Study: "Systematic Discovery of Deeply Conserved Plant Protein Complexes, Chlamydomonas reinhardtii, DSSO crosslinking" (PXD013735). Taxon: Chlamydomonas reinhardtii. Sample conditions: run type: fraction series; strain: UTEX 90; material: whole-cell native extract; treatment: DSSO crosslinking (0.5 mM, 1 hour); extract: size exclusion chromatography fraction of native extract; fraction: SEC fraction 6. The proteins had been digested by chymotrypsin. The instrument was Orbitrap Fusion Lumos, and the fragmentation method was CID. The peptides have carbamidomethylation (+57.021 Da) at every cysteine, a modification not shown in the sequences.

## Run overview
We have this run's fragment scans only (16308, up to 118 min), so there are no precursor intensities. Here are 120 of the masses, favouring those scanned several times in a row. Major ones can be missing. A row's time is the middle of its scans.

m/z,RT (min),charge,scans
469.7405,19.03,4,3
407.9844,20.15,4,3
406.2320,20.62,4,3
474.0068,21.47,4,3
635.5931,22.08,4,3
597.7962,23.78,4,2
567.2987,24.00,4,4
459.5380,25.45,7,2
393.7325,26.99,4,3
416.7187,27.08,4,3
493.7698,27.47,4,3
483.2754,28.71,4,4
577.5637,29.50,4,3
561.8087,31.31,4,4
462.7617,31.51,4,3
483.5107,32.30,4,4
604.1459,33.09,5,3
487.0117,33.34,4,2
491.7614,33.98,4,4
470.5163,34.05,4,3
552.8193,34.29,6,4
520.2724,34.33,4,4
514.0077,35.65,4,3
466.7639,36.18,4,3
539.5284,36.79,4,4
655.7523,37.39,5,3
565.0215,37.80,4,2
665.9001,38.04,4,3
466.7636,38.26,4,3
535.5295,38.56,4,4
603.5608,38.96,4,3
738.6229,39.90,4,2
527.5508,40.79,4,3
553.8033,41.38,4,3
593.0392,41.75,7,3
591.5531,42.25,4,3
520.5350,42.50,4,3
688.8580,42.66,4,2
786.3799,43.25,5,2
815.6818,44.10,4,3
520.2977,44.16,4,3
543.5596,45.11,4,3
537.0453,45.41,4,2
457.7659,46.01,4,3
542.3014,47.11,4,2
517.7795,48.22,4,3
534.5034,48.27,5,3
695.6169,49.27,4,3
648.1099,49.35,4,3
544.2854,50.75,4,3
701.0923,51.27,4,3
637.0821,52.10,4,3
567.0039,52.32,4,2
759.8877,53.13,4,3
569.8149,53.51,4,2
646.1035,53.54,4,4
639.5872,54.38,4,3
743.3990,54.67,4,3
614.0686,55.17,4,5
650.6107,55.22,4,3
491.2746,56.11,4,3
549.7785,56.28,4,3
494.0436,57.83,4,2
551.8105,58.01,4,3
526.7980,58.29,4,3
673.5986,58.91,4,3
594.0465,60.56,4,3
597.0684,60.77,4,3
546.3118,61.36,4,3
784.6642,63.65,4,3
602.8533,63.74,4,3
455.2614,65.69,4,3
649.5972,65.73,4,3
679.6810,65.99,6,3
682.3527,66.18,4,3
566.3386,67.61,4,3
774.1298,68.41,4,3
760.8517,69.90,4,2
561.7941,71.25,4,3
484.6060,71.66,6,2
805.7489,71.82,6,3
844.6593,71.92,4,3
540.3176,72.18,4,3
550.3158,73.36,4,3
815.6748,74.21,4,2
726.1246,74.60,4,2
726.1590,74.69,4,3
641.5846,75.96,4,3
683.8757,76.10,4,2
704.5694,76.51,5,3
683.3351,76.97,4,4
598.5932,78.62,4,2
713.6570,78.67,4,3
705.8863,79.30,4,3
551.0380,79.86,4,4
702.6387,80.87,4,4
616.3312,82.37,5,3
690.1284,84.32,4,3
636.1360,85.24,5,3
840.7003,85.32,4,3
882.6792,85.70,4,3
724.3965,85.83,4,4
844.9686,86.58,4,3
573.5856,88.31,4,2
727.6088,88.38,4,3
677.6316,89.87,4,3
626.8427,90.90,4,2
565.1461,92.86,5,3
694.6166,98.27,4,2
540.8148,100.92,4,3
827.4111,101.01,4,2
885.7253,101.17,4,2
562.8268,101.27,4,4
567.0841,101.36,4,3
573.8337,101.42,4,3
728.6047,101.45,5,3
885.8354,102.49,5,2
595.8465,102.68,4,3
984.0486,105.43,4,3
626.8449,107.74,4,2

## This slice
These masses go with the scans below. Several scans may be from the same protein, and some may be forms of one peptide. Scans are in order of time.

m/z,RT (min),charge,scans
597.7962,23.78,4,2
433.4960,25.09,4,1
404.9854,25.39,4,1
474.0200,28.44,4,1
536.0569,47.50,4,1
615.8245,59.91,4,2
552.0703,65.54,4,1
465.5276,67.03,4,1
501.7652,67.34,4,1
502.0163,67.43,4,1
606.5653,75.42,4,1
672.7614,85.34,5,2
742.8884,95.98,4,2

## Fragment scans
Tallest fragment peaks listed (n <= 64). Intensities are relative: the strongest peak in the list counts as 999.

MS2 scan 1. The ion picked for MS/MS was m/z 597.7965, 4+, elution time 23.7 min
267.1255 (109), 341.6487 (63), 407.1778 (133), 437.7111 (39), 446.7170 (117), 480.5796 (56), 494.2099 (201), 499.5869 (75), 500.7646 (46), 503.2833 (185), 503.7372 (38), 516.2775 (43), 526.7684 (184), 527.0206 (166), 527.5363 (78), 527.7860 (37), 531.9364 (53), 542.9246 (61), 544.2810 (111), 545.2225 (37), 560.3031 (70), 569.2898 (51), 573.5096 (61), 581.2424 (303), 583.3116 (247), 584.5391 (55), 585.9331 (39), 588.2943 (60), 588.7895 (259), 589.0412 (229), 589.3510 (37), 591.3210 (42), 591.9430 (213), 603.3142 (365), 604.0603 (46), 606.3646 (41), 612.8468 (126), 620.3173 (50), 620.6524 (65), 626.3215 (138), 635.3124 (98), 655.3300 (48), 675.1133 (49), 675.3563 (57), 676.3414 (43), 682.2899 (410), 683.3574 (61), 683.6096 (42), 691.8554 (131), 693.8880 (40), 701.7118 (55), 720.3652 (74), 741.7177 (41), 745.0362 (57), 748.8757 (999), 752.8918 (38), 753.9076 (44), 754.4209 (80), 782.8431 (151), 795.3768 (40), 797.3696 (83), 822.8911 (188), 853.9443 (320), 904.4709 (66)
Match: DAAQRQKAEEAAIGGPITSSGGHH
Estimated confidence: 90%
From: Uncharacterized protein (CHLRE_03g206450v5, A0A2K3DYZ8)
Peak assignments: 341.65 = y7^2 | 407.18 = y4 | 437.71 = y9-H2O^2 | 446.72 = y9^2 | 480.58 = b14^3 | 494.21 = y5 | 499.59 = b15^3 | 503.74 = y11^2 | 531.94 = b16^3 | 581.24 = y6 | 603.31 = b18^3 | 635.31 = b12^2 | 682.29 = y7 | 691.86 = b13^2 | 720.37 = b14^2 | 745.04 = b23^3 | 748.88 = b15^2 | 795.38 = y8 | 853.94 = b17^2 | 904.47 = b18^2

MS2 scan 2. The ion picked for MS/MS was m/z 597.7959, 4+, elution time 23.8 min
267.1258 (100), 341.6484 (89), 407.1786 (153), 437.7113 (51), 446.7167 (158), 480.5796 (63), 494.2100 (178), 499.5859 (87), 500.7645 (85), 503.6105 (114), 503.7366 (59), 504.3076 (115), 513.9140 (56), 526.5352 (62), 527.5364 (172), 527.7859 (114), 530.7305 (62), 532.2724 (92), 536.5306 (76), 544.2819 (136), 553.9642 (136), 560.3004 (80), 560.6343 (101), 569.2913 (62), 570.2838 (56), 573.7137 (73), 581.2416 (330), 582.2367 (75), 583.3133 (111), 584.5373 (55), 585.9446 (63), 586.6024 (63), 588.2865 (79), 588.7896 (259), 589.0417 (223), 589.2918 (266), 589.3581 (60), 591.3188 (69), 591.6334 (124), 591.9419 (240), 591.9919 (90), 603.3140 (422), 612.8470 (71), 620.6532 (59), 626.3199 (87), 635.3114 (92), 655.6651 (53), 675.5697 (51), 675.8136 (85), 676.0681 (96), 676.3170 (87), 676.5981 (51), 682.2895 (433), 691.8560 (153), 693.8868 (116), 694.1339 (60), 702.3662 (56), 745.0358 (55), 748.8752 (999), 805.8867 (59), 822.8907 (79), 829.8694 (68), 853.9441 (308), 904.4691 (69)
The same precursor as scan 1 and at about the same time. Recurring here: scan 1's b23^3, y4, y5, y6, y7, y7^2, y9^2 and y11^2.
Match: DAAQRQKAEEAAIGGPITSSGGHH
Estimated confidence: 90%
From: Uncharacterized protein (CHLRE_03g206450v5, A0A2K3DYZ8)
Peak assignments: 341.65 = y7^2 | 407.18 = y4 | 437.71 = y9-H2O^2 | 446.72 = y9^2 | 480.58 = b14^3 | 494.21 = y5 | 499.59 = b15^3 | 503.74 = y11^2 | 581.24 = y6 | 603.31 = b18^3 | 635.31 = b12^2 | 682.29 = y7 | 691.86 = b13^2 | 745.04 = b23^3 | 748.88 = b15^2 | 853.94 = b17^2 | 904.47 = b18^2

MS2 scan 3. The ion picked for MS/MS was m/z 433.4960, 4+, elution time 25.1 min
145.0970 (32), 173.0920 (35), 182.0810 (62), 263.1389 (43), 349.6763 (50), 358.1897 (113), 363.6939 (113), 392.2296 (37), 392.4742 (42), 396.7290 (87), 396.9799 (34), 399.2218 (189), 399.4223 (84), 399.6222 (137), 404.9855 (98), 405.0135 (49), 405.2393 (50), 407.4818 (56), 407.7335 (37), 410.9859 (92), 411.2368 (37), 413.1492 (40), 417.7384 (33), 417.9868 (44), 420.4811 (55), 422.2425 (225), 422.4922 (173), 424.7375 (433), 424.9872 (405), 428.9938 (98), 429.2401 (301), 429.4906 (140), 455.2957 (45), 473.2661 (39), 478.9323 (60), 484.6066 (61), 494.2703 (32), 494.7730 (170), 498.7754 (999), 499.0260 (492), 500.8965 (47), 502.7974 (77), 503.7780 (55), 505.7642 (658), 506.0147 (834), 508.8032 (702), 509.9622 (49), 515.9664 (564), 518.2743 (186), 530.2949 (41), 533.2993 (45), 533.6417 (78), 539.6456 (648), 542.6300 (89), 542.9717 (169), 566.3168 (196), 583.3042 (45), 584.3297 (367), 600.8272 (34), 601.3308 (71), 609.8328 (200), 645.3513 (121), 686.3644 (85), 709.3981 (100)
Match: NAKKASDSRAAIRVPF
Estimated confidence: 99%
From: Uncharacterized protein (CHLRE_13g573400v5, A8HSV0)
Peak assignments: 263.14 = y2 | 349.68 = b7-NH3^2 | 358.19 = b7^2 | 404.99 = y15^4 | 405.24 = y15^4 13C | 428.99 = parent-H2O^4 | 429.24 = parent-NH3^4 | 429.49 = parent-NH3^4 13C | 473.27 = y13^3 | 508.80 = y9^2 | 515.97 = y14^3 | 539.65 = y15^3 | 566.32 = y10^2 | 600.83 = y11-H2O^2 | 609.83 = y11^2 | 645.35 = y12^2 | 709.40 = y13^2

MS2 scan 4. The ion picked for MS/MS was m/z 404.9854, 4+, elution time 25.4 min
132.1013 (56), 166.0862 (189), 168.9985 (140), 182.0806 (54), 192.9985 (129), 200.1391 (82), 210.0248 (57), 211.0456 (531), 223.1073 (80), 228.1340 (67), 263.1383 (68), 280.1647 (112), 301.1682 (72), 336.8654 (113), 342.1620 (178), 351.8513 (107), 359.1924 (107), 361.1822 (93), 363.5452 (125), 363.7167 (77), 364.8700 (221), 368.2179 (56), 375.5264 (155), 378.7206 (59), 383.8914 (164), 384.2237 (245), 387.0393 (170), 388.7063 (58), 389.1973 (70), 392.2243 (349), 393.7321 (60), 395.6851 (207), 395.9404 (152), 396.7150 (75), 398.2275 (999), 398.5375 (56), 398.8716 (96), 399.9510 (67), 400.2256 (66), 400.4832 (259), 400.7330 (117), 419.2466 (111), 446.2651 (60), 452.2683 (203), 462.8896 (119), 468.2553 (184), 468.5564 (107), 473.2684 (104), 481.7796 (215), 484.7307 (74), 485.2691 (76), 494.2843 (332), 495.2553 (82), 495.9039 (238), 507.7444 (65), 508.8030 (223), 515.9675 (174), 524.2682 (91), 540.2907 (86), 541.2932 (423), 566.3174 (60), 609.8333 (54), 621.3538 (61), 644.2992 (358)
Against scan 3, the neutral mass is about 114.04 Da lighter. The peaks in common include scan 3's y2, y9^2, y10^2, y11^2, y13^3 and y14^3. Shifted by that mass, divided by the ion's charge: that scan's b7^2 to 301.17 (b6^2 here).
Match: AKKASDSRAAIRVPF
Estimated confidence: 99%
From: Uncharacterized protein (CHLRE_13g573400v5, A8HSV0)
Peak assignments: 166.09 = y1 | 200.14 = b2 | 263.14 = y2 | 301.17 = b6^2 | 378.72 = y7-NH3^2 | 400.48 = parent-H2O^4 | 400.73 = parent-NH3^4 | 419.25 = b12^3 | 452.27 = b13^3 | 473.27 = y13^3 | 508.80 = y9^2 | 515.97 = y14^3 | 566.32 = y10^2 | 609.83 = y11^2

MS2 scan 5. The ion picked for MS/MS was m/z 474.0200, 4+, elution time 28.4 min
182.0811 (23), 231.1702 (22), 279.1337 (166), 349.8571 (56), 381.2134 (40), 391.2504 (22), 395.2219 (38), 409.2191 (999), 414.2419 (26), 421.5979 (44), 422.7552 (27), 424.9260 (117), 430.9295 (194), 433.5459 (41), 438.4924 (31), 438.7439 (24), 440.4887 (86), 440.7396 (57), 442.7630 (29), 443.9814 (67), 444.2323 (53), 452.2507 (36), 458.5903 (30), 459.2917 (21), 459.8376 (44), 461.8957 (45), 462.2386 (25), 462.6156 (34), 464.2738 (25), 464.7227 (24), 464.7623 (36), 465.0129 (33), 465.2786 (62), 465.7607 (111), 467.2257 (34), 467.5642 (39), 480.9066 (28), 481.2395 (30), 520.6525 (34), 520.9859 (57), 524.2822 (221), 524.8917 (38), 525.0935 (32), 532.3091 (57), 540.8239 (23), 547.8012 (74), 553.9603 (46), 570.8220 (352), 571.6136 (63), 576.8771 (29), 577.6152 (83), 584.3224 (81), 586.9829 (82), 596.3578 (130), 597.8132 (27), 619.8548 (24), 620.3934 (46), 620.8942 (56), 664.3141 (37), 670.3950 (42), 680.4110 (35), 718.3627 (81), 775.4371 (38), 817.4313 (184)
Match: unknown

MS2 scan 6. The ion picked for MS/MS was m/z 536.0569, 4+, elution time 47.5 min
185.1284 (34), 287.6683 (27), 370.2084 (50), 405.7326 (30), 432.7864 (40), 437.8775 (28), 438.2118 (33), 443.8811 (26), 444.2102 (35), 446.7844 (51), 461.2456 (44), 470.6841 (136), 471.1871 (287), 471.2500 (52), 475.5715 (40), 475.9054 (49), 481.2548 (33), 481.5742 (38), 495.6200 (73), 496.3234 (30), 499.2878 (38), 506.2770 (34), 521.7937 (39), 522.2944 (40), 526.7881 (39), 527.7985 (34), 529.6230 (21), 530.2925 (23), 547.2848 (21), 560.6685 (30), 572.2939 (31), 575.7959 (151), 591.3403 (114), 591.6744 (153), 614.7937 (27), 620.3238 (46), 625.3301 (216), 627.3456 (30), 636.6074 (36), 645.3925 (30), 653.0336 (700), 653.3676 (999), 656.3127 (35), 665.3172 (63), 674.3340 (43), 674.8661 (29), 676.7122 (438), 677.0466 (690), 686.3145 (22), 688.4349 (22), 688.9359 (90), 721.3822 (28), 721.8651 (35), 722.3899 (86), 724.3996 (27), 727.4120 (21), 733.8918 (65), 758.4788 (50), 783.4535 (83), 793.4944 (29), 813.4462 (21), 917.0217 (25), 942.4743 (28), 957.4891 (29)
Match: IAGQPVKVVVGIRNEAAEKY
Estimated confidence: 90%
From: Translocon-associated protein subunit alpha (CHLRE_17g741000v5, A8JE83)
Peak assignments: 185.13 = b2 | 370.21 = b4 | 446.78 = b9^2 | 496.32 = b10^2 | 547.28 = y9^2 | 575.80 = y10^2 | 591.34 = y16^3 | 591.67 = y16^3 13C | 625.33 = y11^2 | 653.03 = y18^3 | 653.37 = y18^3 13C | 674.87 = y12^2 | 676.71 = y19^3 | 677.05 = y19^3 13C | 724.40 = y13^2 | 793.49 = b8

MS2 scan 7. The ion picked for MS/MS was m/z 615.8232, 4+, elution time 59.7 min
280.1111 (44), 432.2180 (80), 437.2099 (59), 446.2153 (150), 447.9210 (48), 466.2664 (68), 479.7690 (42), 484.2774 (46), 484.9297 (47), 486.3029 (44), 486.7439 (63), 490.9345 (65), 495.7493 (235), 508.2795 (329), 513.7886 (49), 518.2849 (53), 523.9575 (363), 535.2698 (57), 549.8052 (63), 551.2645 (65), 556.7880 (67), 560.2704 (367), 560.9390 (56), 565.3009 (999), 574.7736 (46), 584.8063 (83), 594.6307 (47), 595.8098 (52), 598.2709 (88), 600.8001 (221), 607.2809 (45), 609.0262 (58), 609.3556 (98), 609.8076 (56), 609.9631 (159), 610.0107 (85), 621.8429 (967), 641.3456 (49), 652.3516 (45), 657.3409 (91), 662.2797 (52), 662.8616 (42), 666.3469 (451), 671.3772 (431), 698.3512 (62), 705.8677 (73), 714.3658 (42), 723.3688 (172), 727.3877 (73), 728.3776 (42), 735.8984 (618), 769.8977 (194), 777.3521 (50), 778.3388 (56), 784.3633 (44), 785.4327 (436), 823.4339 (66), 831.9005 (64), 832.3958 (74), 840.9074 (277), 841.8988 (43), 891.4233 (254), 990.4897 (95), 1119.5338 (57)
Match: TKATCDTIVEVLNGGDATKPRTL
Estimated confidence: 90%
From: Uncharacterized protein (CHLRE_09g392867v5, A0A2K3DCH9)
Peak assignments: 437.21 = b8-H2O^2 | 446.22 = b8^2 | 447.92 = y13^3 | 479.77 = y9^2 | 486.30 = y4 | 486.74 = b9-H2O^2 | 490.93 = y14^3 | 495.75 = b9^2 | 508.28 = y10^2 | 523.96 = y15^3 | 551.26 = b10-H2O^2 | 556.79 = y11-NH3^2 | 560.27 = b10^2 | 565.30 = y11^2 | 600.80 = b11-H2O^2 | 609.81 = b11^2 | 621.84 = y12^2 | 657.34 = b12-H2O^2 | 662.86 = y13-NH3^2 | 666.35 = b12^2 | 671.38 = y13^2 | 714.37 = b13-H2O^2 | 723.37 = b13^2 | 727.39 = y14-NH3^2 | 735.90 = y14^2 | 778.34 = b7 | 785.43 = y15^2 | 891.42 = b8 | 990.49 = b9 | 1119.53 = b10

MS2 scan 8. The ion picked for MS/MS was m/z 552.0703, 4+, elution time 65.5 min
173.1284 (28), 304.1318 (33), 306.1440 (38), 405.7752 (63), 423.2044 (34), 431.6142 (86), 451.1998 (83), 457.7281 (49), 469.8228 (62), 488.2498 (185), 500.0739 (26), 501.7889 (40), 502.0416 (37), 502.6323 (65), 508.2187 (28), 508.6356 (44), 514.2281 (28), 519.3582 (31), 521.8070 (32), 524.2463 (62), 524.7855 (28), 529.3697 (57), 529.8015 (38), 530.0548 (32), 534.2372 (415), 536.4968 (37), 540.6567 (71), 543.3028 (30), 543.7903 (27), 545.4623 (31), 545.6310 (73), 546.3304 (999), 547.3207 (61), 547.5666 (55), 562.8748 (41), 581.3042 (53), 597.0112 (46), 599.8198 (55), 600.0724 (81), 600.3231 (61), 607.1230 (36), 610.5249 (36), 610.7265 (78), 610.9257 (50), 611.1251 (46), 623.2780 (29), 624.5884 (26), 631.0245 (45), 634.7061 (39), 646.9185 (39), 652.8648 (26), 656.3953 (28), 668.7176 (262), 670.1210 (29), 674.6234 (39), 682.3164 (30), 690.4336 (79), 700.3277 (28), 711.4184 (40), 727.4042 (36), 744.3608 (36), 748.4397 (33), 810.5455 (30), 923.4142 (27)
Match: no confident match

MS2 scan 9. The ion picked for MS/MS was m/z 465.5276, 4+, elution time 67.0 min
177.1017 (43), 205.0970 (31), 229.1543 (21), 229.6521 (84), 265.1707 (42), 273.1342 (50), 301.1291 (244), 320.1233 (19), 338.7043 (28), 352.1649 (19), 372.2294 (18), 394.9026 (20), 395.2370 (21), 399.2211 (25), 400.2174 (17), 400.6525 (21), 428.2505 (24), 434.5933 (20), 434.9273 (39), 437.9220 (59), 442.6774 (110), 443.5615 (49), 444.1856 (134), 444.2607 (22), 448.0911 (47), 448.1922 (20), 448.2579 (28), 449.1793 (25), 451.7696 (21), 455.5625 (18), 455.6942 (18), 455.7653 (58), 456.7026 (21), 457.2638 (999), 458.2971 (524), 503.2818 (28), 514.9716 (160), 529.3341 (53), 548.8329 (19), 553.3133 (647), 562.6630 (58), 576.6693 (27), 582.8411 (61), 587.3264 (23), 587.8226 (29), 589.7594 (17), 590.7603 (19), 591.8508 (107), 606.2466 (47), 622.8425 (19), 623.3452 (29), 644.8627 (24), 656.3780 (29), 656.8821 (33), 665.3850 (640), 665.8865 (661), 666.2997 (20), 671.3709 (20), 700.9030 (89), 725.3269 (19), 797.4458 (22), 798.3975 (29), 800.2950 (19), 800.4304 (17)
Match: AGLSDRRLIISFAPKTL via the M+1 peak
Estimated confidence: 60%
From: Magnesium-protoporphyrin IX methyltransferase C-terminal domain-containing protein (CHLRE_12g498550v5, A8JGJ6), if the peptide is right
Peak assignments: 229.65 = y4^2 | 265.17 = y5^2 | 338.70 = y6^2 | 394.90 = b11^3 | 395.24 = b11^3 13C | 444.26 = int. FAPK | 458.30 = y4 | 529.33 = y5 | 582.84 = b11-H2O^2 | 591.85 = b11^2 | 656.38 = b12-H2O^2 | 656.88 = b12-H2O^2 13C | 665.39 = b12^2 | 665.89 = b12^2 13C | 700.90 = b13^2

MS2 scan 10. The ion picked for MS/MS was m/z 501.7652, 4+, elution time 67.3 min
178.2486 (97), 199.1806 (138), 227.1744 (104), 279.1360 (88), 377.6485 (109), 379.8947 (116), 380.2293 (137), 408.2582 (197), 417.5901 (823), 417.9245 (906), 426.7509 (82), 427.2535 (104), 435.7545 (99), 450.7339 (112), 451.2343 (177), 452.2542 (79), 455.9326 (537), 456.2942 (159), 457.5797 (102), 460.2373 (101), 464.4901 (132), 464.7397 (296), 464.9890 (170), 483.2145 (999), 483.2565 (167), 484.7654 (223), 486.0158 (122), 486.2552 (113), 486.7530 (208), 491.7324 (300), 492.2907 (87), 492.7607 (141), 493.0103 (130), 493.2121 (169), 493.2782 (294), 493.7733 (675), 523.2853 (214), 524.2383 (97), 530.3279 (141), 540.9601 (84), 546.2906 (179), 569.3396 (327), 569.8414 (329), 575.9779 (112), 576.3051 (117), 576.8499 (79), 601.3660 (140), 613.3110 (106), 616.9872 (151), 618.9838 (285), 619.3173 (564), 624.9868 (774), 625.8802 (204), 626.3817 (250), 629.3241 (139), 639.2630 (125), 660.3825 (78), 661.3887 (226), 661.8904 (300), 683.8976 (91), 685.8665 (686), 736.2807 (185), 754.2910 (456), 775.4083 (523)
Match: KRTPKNLAEVLDDSASM[Oxidation]L
Estimated confidence: 90%
From: NADH:ubiquinone oxidoreductase subunit 8 (CHLRE_12g496750v5, Q6V9B1)
Peak assignments: 279.14 = y2 | 379.89 = b10^3 | 380.23 = b10^3 13C | 417.59 = b11^3 | 417.92 = b11^3 13C | 455.93 = b12^3 | 460.24 = y5-CH4SO | 523.29 = b14^3 | 524.24 = y5 | 569.34 = b10^2 | 569.84 = b10^2 13C | 575.98 = b16^3 | 624.99 = b17^3 | 625.88 = b11^2 | 626.38 = b11^2 13C | 639.26 = y6 | 736.28 = y7-H2O | 754.29 = y7

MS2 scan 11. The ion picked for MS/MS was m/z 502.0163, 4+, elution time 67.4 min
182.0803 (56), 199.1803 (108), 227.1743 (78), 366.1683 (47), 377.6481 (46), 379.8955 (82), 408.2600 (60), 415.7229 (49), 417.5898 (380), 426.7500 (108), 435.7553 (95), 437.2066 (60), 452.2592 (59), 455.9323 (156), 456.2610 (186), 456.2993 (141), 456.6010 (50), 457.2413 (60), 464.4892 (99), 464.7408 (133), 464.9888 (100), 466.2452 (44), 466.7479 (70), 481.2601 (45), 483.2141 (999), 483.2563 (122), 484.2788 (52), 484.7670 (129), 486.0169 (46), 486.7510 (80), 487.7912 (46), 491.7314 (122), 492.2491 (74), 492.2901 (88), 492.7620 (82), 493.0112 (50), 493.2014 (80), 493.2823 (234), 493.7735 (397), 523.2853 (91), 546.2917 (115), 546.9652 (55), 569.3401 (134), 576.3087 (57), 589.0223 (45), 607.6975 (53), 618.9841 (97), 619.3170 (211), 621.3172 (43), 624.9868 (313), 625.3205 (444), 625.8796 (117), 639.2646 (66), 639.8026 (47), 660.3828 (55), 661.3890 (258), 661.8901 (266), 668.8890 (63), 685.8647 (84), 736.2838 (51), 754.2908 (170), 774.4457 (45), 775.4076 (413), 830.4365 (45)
Match: KRTPKNLAEVLDDSASM[Oxidation]L via the M+1 peak
Estimated confidence: 85%
From: NADH:ubiquinone oxidoreductase subunit 8 (CHLRE_12g496750v5, Q6V9B1)
Peak assignments: 366.17 = y3 | 379.90 = b10^3 | 417.59 = b11^3 | 437.21 = y4 | 455.93 = b12^3 | 523.29 = b14^3 | 546.97 = b15^3 | 569.34 = b10^2 | 624.99 = b17^3 | 625.32 = b17^3 13C | 625.88 = b11^2 | 639.26 = y6 | 736.28 = y7-H2O | 754.29 = y7

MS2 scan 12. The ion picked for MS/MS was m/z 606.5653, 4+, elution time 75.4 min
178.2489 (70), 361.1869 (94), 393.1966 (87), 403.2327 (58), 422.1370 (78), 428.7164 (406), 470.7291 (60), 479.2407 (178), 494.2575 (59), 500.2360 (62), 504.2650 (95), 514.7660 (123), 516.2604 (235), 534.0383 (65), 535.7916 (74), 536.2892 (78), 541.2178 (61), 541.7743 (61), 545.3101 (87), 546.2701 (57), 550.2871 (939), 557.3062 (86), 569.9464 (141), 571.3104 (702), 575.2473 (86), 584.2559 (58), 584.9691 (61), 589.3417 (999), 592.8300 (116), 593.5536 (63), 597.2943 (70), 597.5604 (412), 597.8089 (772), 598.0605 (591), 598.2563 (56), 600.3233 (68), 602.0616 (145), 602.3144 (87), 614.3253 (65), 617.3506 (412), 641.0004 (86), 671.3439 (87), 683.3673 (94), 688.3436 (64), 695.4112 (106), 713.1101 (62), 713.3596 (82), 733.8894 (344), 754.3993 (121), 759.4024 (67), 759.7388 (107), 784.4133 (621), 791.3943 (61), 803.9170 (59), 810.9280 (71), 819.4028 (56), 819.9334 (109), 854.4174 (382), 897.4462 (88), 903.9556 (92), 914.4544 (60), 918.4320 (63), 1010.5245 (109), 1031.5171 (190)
Match: RTADLGGNATTSDFTKAVIDKLE
Estimated confidence: 99%
From: Isopropylmalate dehydrogenase-like domain-containing protein (CHLRE_02g143250v5, A0A2K3E3Z0)
Peak assignments: 393.20 = b8^2 | 428.72 = b9^2 | 470.73 = b10-NH3^2 | 479.24 = b10^2 | 504.27 = y4 | 546.27 = b16^3 | 557.31 = b5 | 569.95 = b17^3 | 584.97 = y16^3 | 597.29 = b6-NH3 | 600.32 = y5-NH3 | 602.06 = parent-H2O^4 | 602.31 = parent-NH3^4 | 614.33 = b6 | 617.35 = y5 | 671.34 = b7 | 683.37 = y12^2 | 733.89 = y13^2 | 759.40 = b22^3 | 759.74 = b22^3 13C | 784.41 = y14^2 | 810.93 = y15-H2O^2 | 819.93 = y15^2 | 854.42 = b17^2 | 903.96 = b18^2

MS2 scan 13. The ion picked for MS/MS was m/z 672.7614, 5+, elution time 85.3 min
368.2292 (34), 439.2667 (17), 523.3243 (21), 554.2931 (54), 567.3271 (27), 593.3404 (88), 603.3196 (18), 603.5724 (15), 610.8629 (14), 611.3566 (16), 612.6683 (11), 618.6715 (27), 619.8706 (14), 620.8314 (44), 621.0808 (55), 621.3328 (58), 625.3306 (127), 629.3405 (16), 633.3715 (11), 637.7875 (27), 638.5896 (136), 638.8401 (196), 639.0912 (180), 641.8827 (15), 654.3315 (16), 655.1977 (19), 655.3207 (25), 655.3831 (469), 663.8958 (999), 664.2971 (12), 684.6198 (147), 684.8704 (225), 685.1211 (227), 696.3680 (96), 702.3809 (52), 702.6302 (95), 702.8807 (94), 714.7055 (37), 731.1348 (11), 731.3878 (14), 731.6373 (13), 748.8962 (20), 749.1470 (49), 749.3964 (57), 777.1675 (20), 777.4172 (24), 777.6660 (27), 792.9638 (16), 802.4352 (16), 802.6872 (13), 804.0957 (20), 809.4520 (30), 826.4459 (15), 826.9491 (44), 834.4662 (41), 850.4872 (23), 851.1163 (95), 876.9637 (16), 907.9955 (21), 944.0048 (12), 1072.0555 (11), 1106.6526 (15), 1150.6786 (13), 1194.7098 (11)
Match: TSENKDKEIERIQTVEGALPIGAAIAADAIVH
Estimated confidence: 60%
From: Uncharacterized protein (CHLRE_13g573400v5, A8HSV0), if the peptide is right
Peak assignments: 368.23 = y3 | 439.27 = y4 | 554.29 = y5 | 625.33 = y6 | 696.37 = y7 | 714.71 = b19^3 | 809.45 = y8 | 851.12 = b24^3

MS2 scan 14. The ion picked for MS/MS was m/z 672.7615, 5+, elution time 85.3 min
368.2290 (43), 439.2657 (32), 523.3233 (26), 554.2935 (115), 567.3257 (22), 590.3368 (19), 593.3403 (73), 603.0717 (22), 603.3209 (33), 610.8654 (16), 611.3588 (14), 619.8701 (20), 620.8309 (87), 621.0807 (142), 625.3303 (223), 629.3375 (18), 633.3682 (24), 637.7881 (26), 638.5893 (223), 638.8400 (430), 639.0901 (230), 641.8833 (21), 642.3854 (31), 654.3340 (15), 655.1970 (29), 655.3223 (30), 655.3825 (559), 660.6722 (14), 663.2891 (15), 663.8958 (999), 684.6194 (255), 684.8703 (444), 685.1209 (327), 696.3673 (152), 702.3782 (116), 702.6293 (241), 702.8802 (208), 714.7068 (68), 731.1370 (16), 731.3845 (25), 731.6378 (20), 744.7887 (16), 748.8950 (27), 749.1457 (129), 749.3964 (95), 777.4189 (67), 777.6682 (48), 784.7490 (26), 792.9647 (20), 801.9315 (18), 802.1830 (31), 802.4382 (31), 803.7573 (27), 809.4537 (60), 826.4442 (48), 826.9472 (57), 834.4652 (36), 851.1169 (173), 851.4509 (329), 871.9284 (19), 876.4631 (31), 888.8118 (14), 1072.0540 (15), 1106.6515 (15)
Match: TSENKDKEIERIQTVEGALPIGAAIAADAIVH
Estimated confidence: 90%
From: Uncharacterized protein (CHLRE_13g573400v5, A8HSV0)
Peak assignments: 368.23 = y3 | 439.27 = y4 | 554.29 = y5 | 625.33 = y6 | 696.37 = y7 | 714.71 = b19^3 | 784.75 = b21^3 | 803.76 = b22^3 | 809.45 = y8 | 851.12 = b24^3 | 851.45 = b24^3 13C | 888.81 = b25^3

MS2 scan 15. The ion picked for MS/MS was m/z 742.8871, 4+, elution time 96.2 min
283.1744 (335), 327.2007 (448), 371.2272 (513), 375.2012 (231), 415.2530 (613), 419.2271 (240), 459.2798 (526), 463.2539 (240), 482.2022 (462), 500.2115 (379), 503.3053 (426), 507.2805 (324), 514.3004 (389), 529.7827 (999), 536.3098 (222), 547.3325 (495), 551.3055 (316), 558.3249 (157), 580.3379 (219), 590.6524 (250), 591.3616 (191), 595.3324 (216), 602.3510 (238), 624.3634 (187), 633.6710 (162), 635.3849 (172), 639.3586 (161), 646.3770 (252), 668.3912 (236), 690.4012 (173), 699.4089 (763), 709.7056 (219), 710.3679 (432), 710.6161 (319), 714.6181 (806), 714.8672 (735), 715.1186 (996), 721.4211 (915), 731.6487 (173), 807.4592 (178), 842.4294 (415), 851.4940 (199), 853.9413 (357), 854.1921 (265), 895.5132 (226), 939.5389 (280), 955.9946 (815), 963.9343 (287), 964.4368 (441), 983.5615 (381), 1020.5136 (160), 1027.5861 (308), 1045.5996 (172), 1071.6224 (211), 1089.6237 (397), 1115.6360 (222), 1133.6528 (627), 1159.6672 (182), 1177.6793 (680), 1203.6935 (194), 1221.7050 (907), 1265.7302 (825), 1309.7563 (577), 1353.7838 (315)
Match: RVSELAGEVEELREALEEREAEVGRL
Estimated confidence: 60%
From: GRIP domain-containing protein (CHLRE_09g398808v5, A0A2K3DEU8), if the peptide is right
Peak assignments: 529.78 = y9^2 | 590.65 = y15^3 | 633.67 = y16^3 | 709.71 = y18^3 | 842.43 = b8 | 955.99 = b17^2 | 1020.51 = b18^2

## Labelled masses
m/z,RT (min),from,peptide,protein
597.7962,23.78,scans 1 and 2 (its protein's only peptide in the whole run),DAAQRQKAEEAAIGGPITSSGGHH,Uncharacterized protein (A0A2K3DYZ8) (rests on one peptide)
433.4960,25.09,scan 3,NAKKASDSRAAIRVPF,Uncharacterized protein (A8HSV0)
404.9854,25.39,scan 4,AKKASDSRAAIRVPF,Uncharacterized protein (A8HSV0)
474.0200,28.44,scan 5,not assigned,-
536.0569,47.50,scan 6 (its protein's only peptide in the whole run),IAGQPVKVVVGIRNEAAEKY,Translocon-associated protein subunit alpha (A8JE83) (rests on one peptide)
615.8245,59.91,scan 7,TKATCDTIVEVLNGGDATKPRTL,Uncharacterized protein (A0A2K3DCH9)
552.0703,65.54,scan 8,not assigned,-
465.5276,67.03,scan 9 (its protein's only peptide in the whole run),AGLSDRRLIISFAPKTL via the M+1 peak (uncertain),"Magnesium-protoporphyrin IX methyltransferase C-terminal domain-containing protein (A8JGJ6), if the peptide is right (rests on one peptide)"
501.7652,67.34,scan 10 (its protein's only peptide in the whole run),KRTPKNLAEVLDDSASM[Oxidation]L,NADH:ubiquinone oxidoreductase subunit 8 (Q6V9B1) (rests on one peptide)
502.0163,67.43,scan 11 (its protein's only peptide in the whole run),KRTPKNLAEVLDDSASM[Oxidation]L via the M+1 peak,NADH:ubiquinone oxidoreductase subunit 8 (Q6V9B1) (rests on one peptide)
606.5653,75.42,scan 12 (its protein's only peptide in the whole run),RTADLGGNATTSDFTKAVIDKLE,Isopropylmalate dehydrogenase-like domain-containing protein (A0A2K3E3Z0) (rests on one peptide)
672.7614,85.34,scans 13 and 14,TSENKDKEIERIQTVEGALPIGAAIAADAIVH,Uncharacterized protein (A8HSV0)
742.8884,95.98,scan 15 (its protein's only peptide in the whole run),RVSELAGEVEELREALEEREAEVGRL (uncertain),"GRIP domain-containing protein (A0A2K3DEU8), if the peptide is right (rests on one peptide)"

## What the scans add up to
- Scans 3, 4 and 14: 3 peptides of Uncharacterized protein (CHLRE_13g573400v5, A8HSV0). These scans cover residues 65-96 and 144-159 of its 242 residues. Scan 13 may belong here too.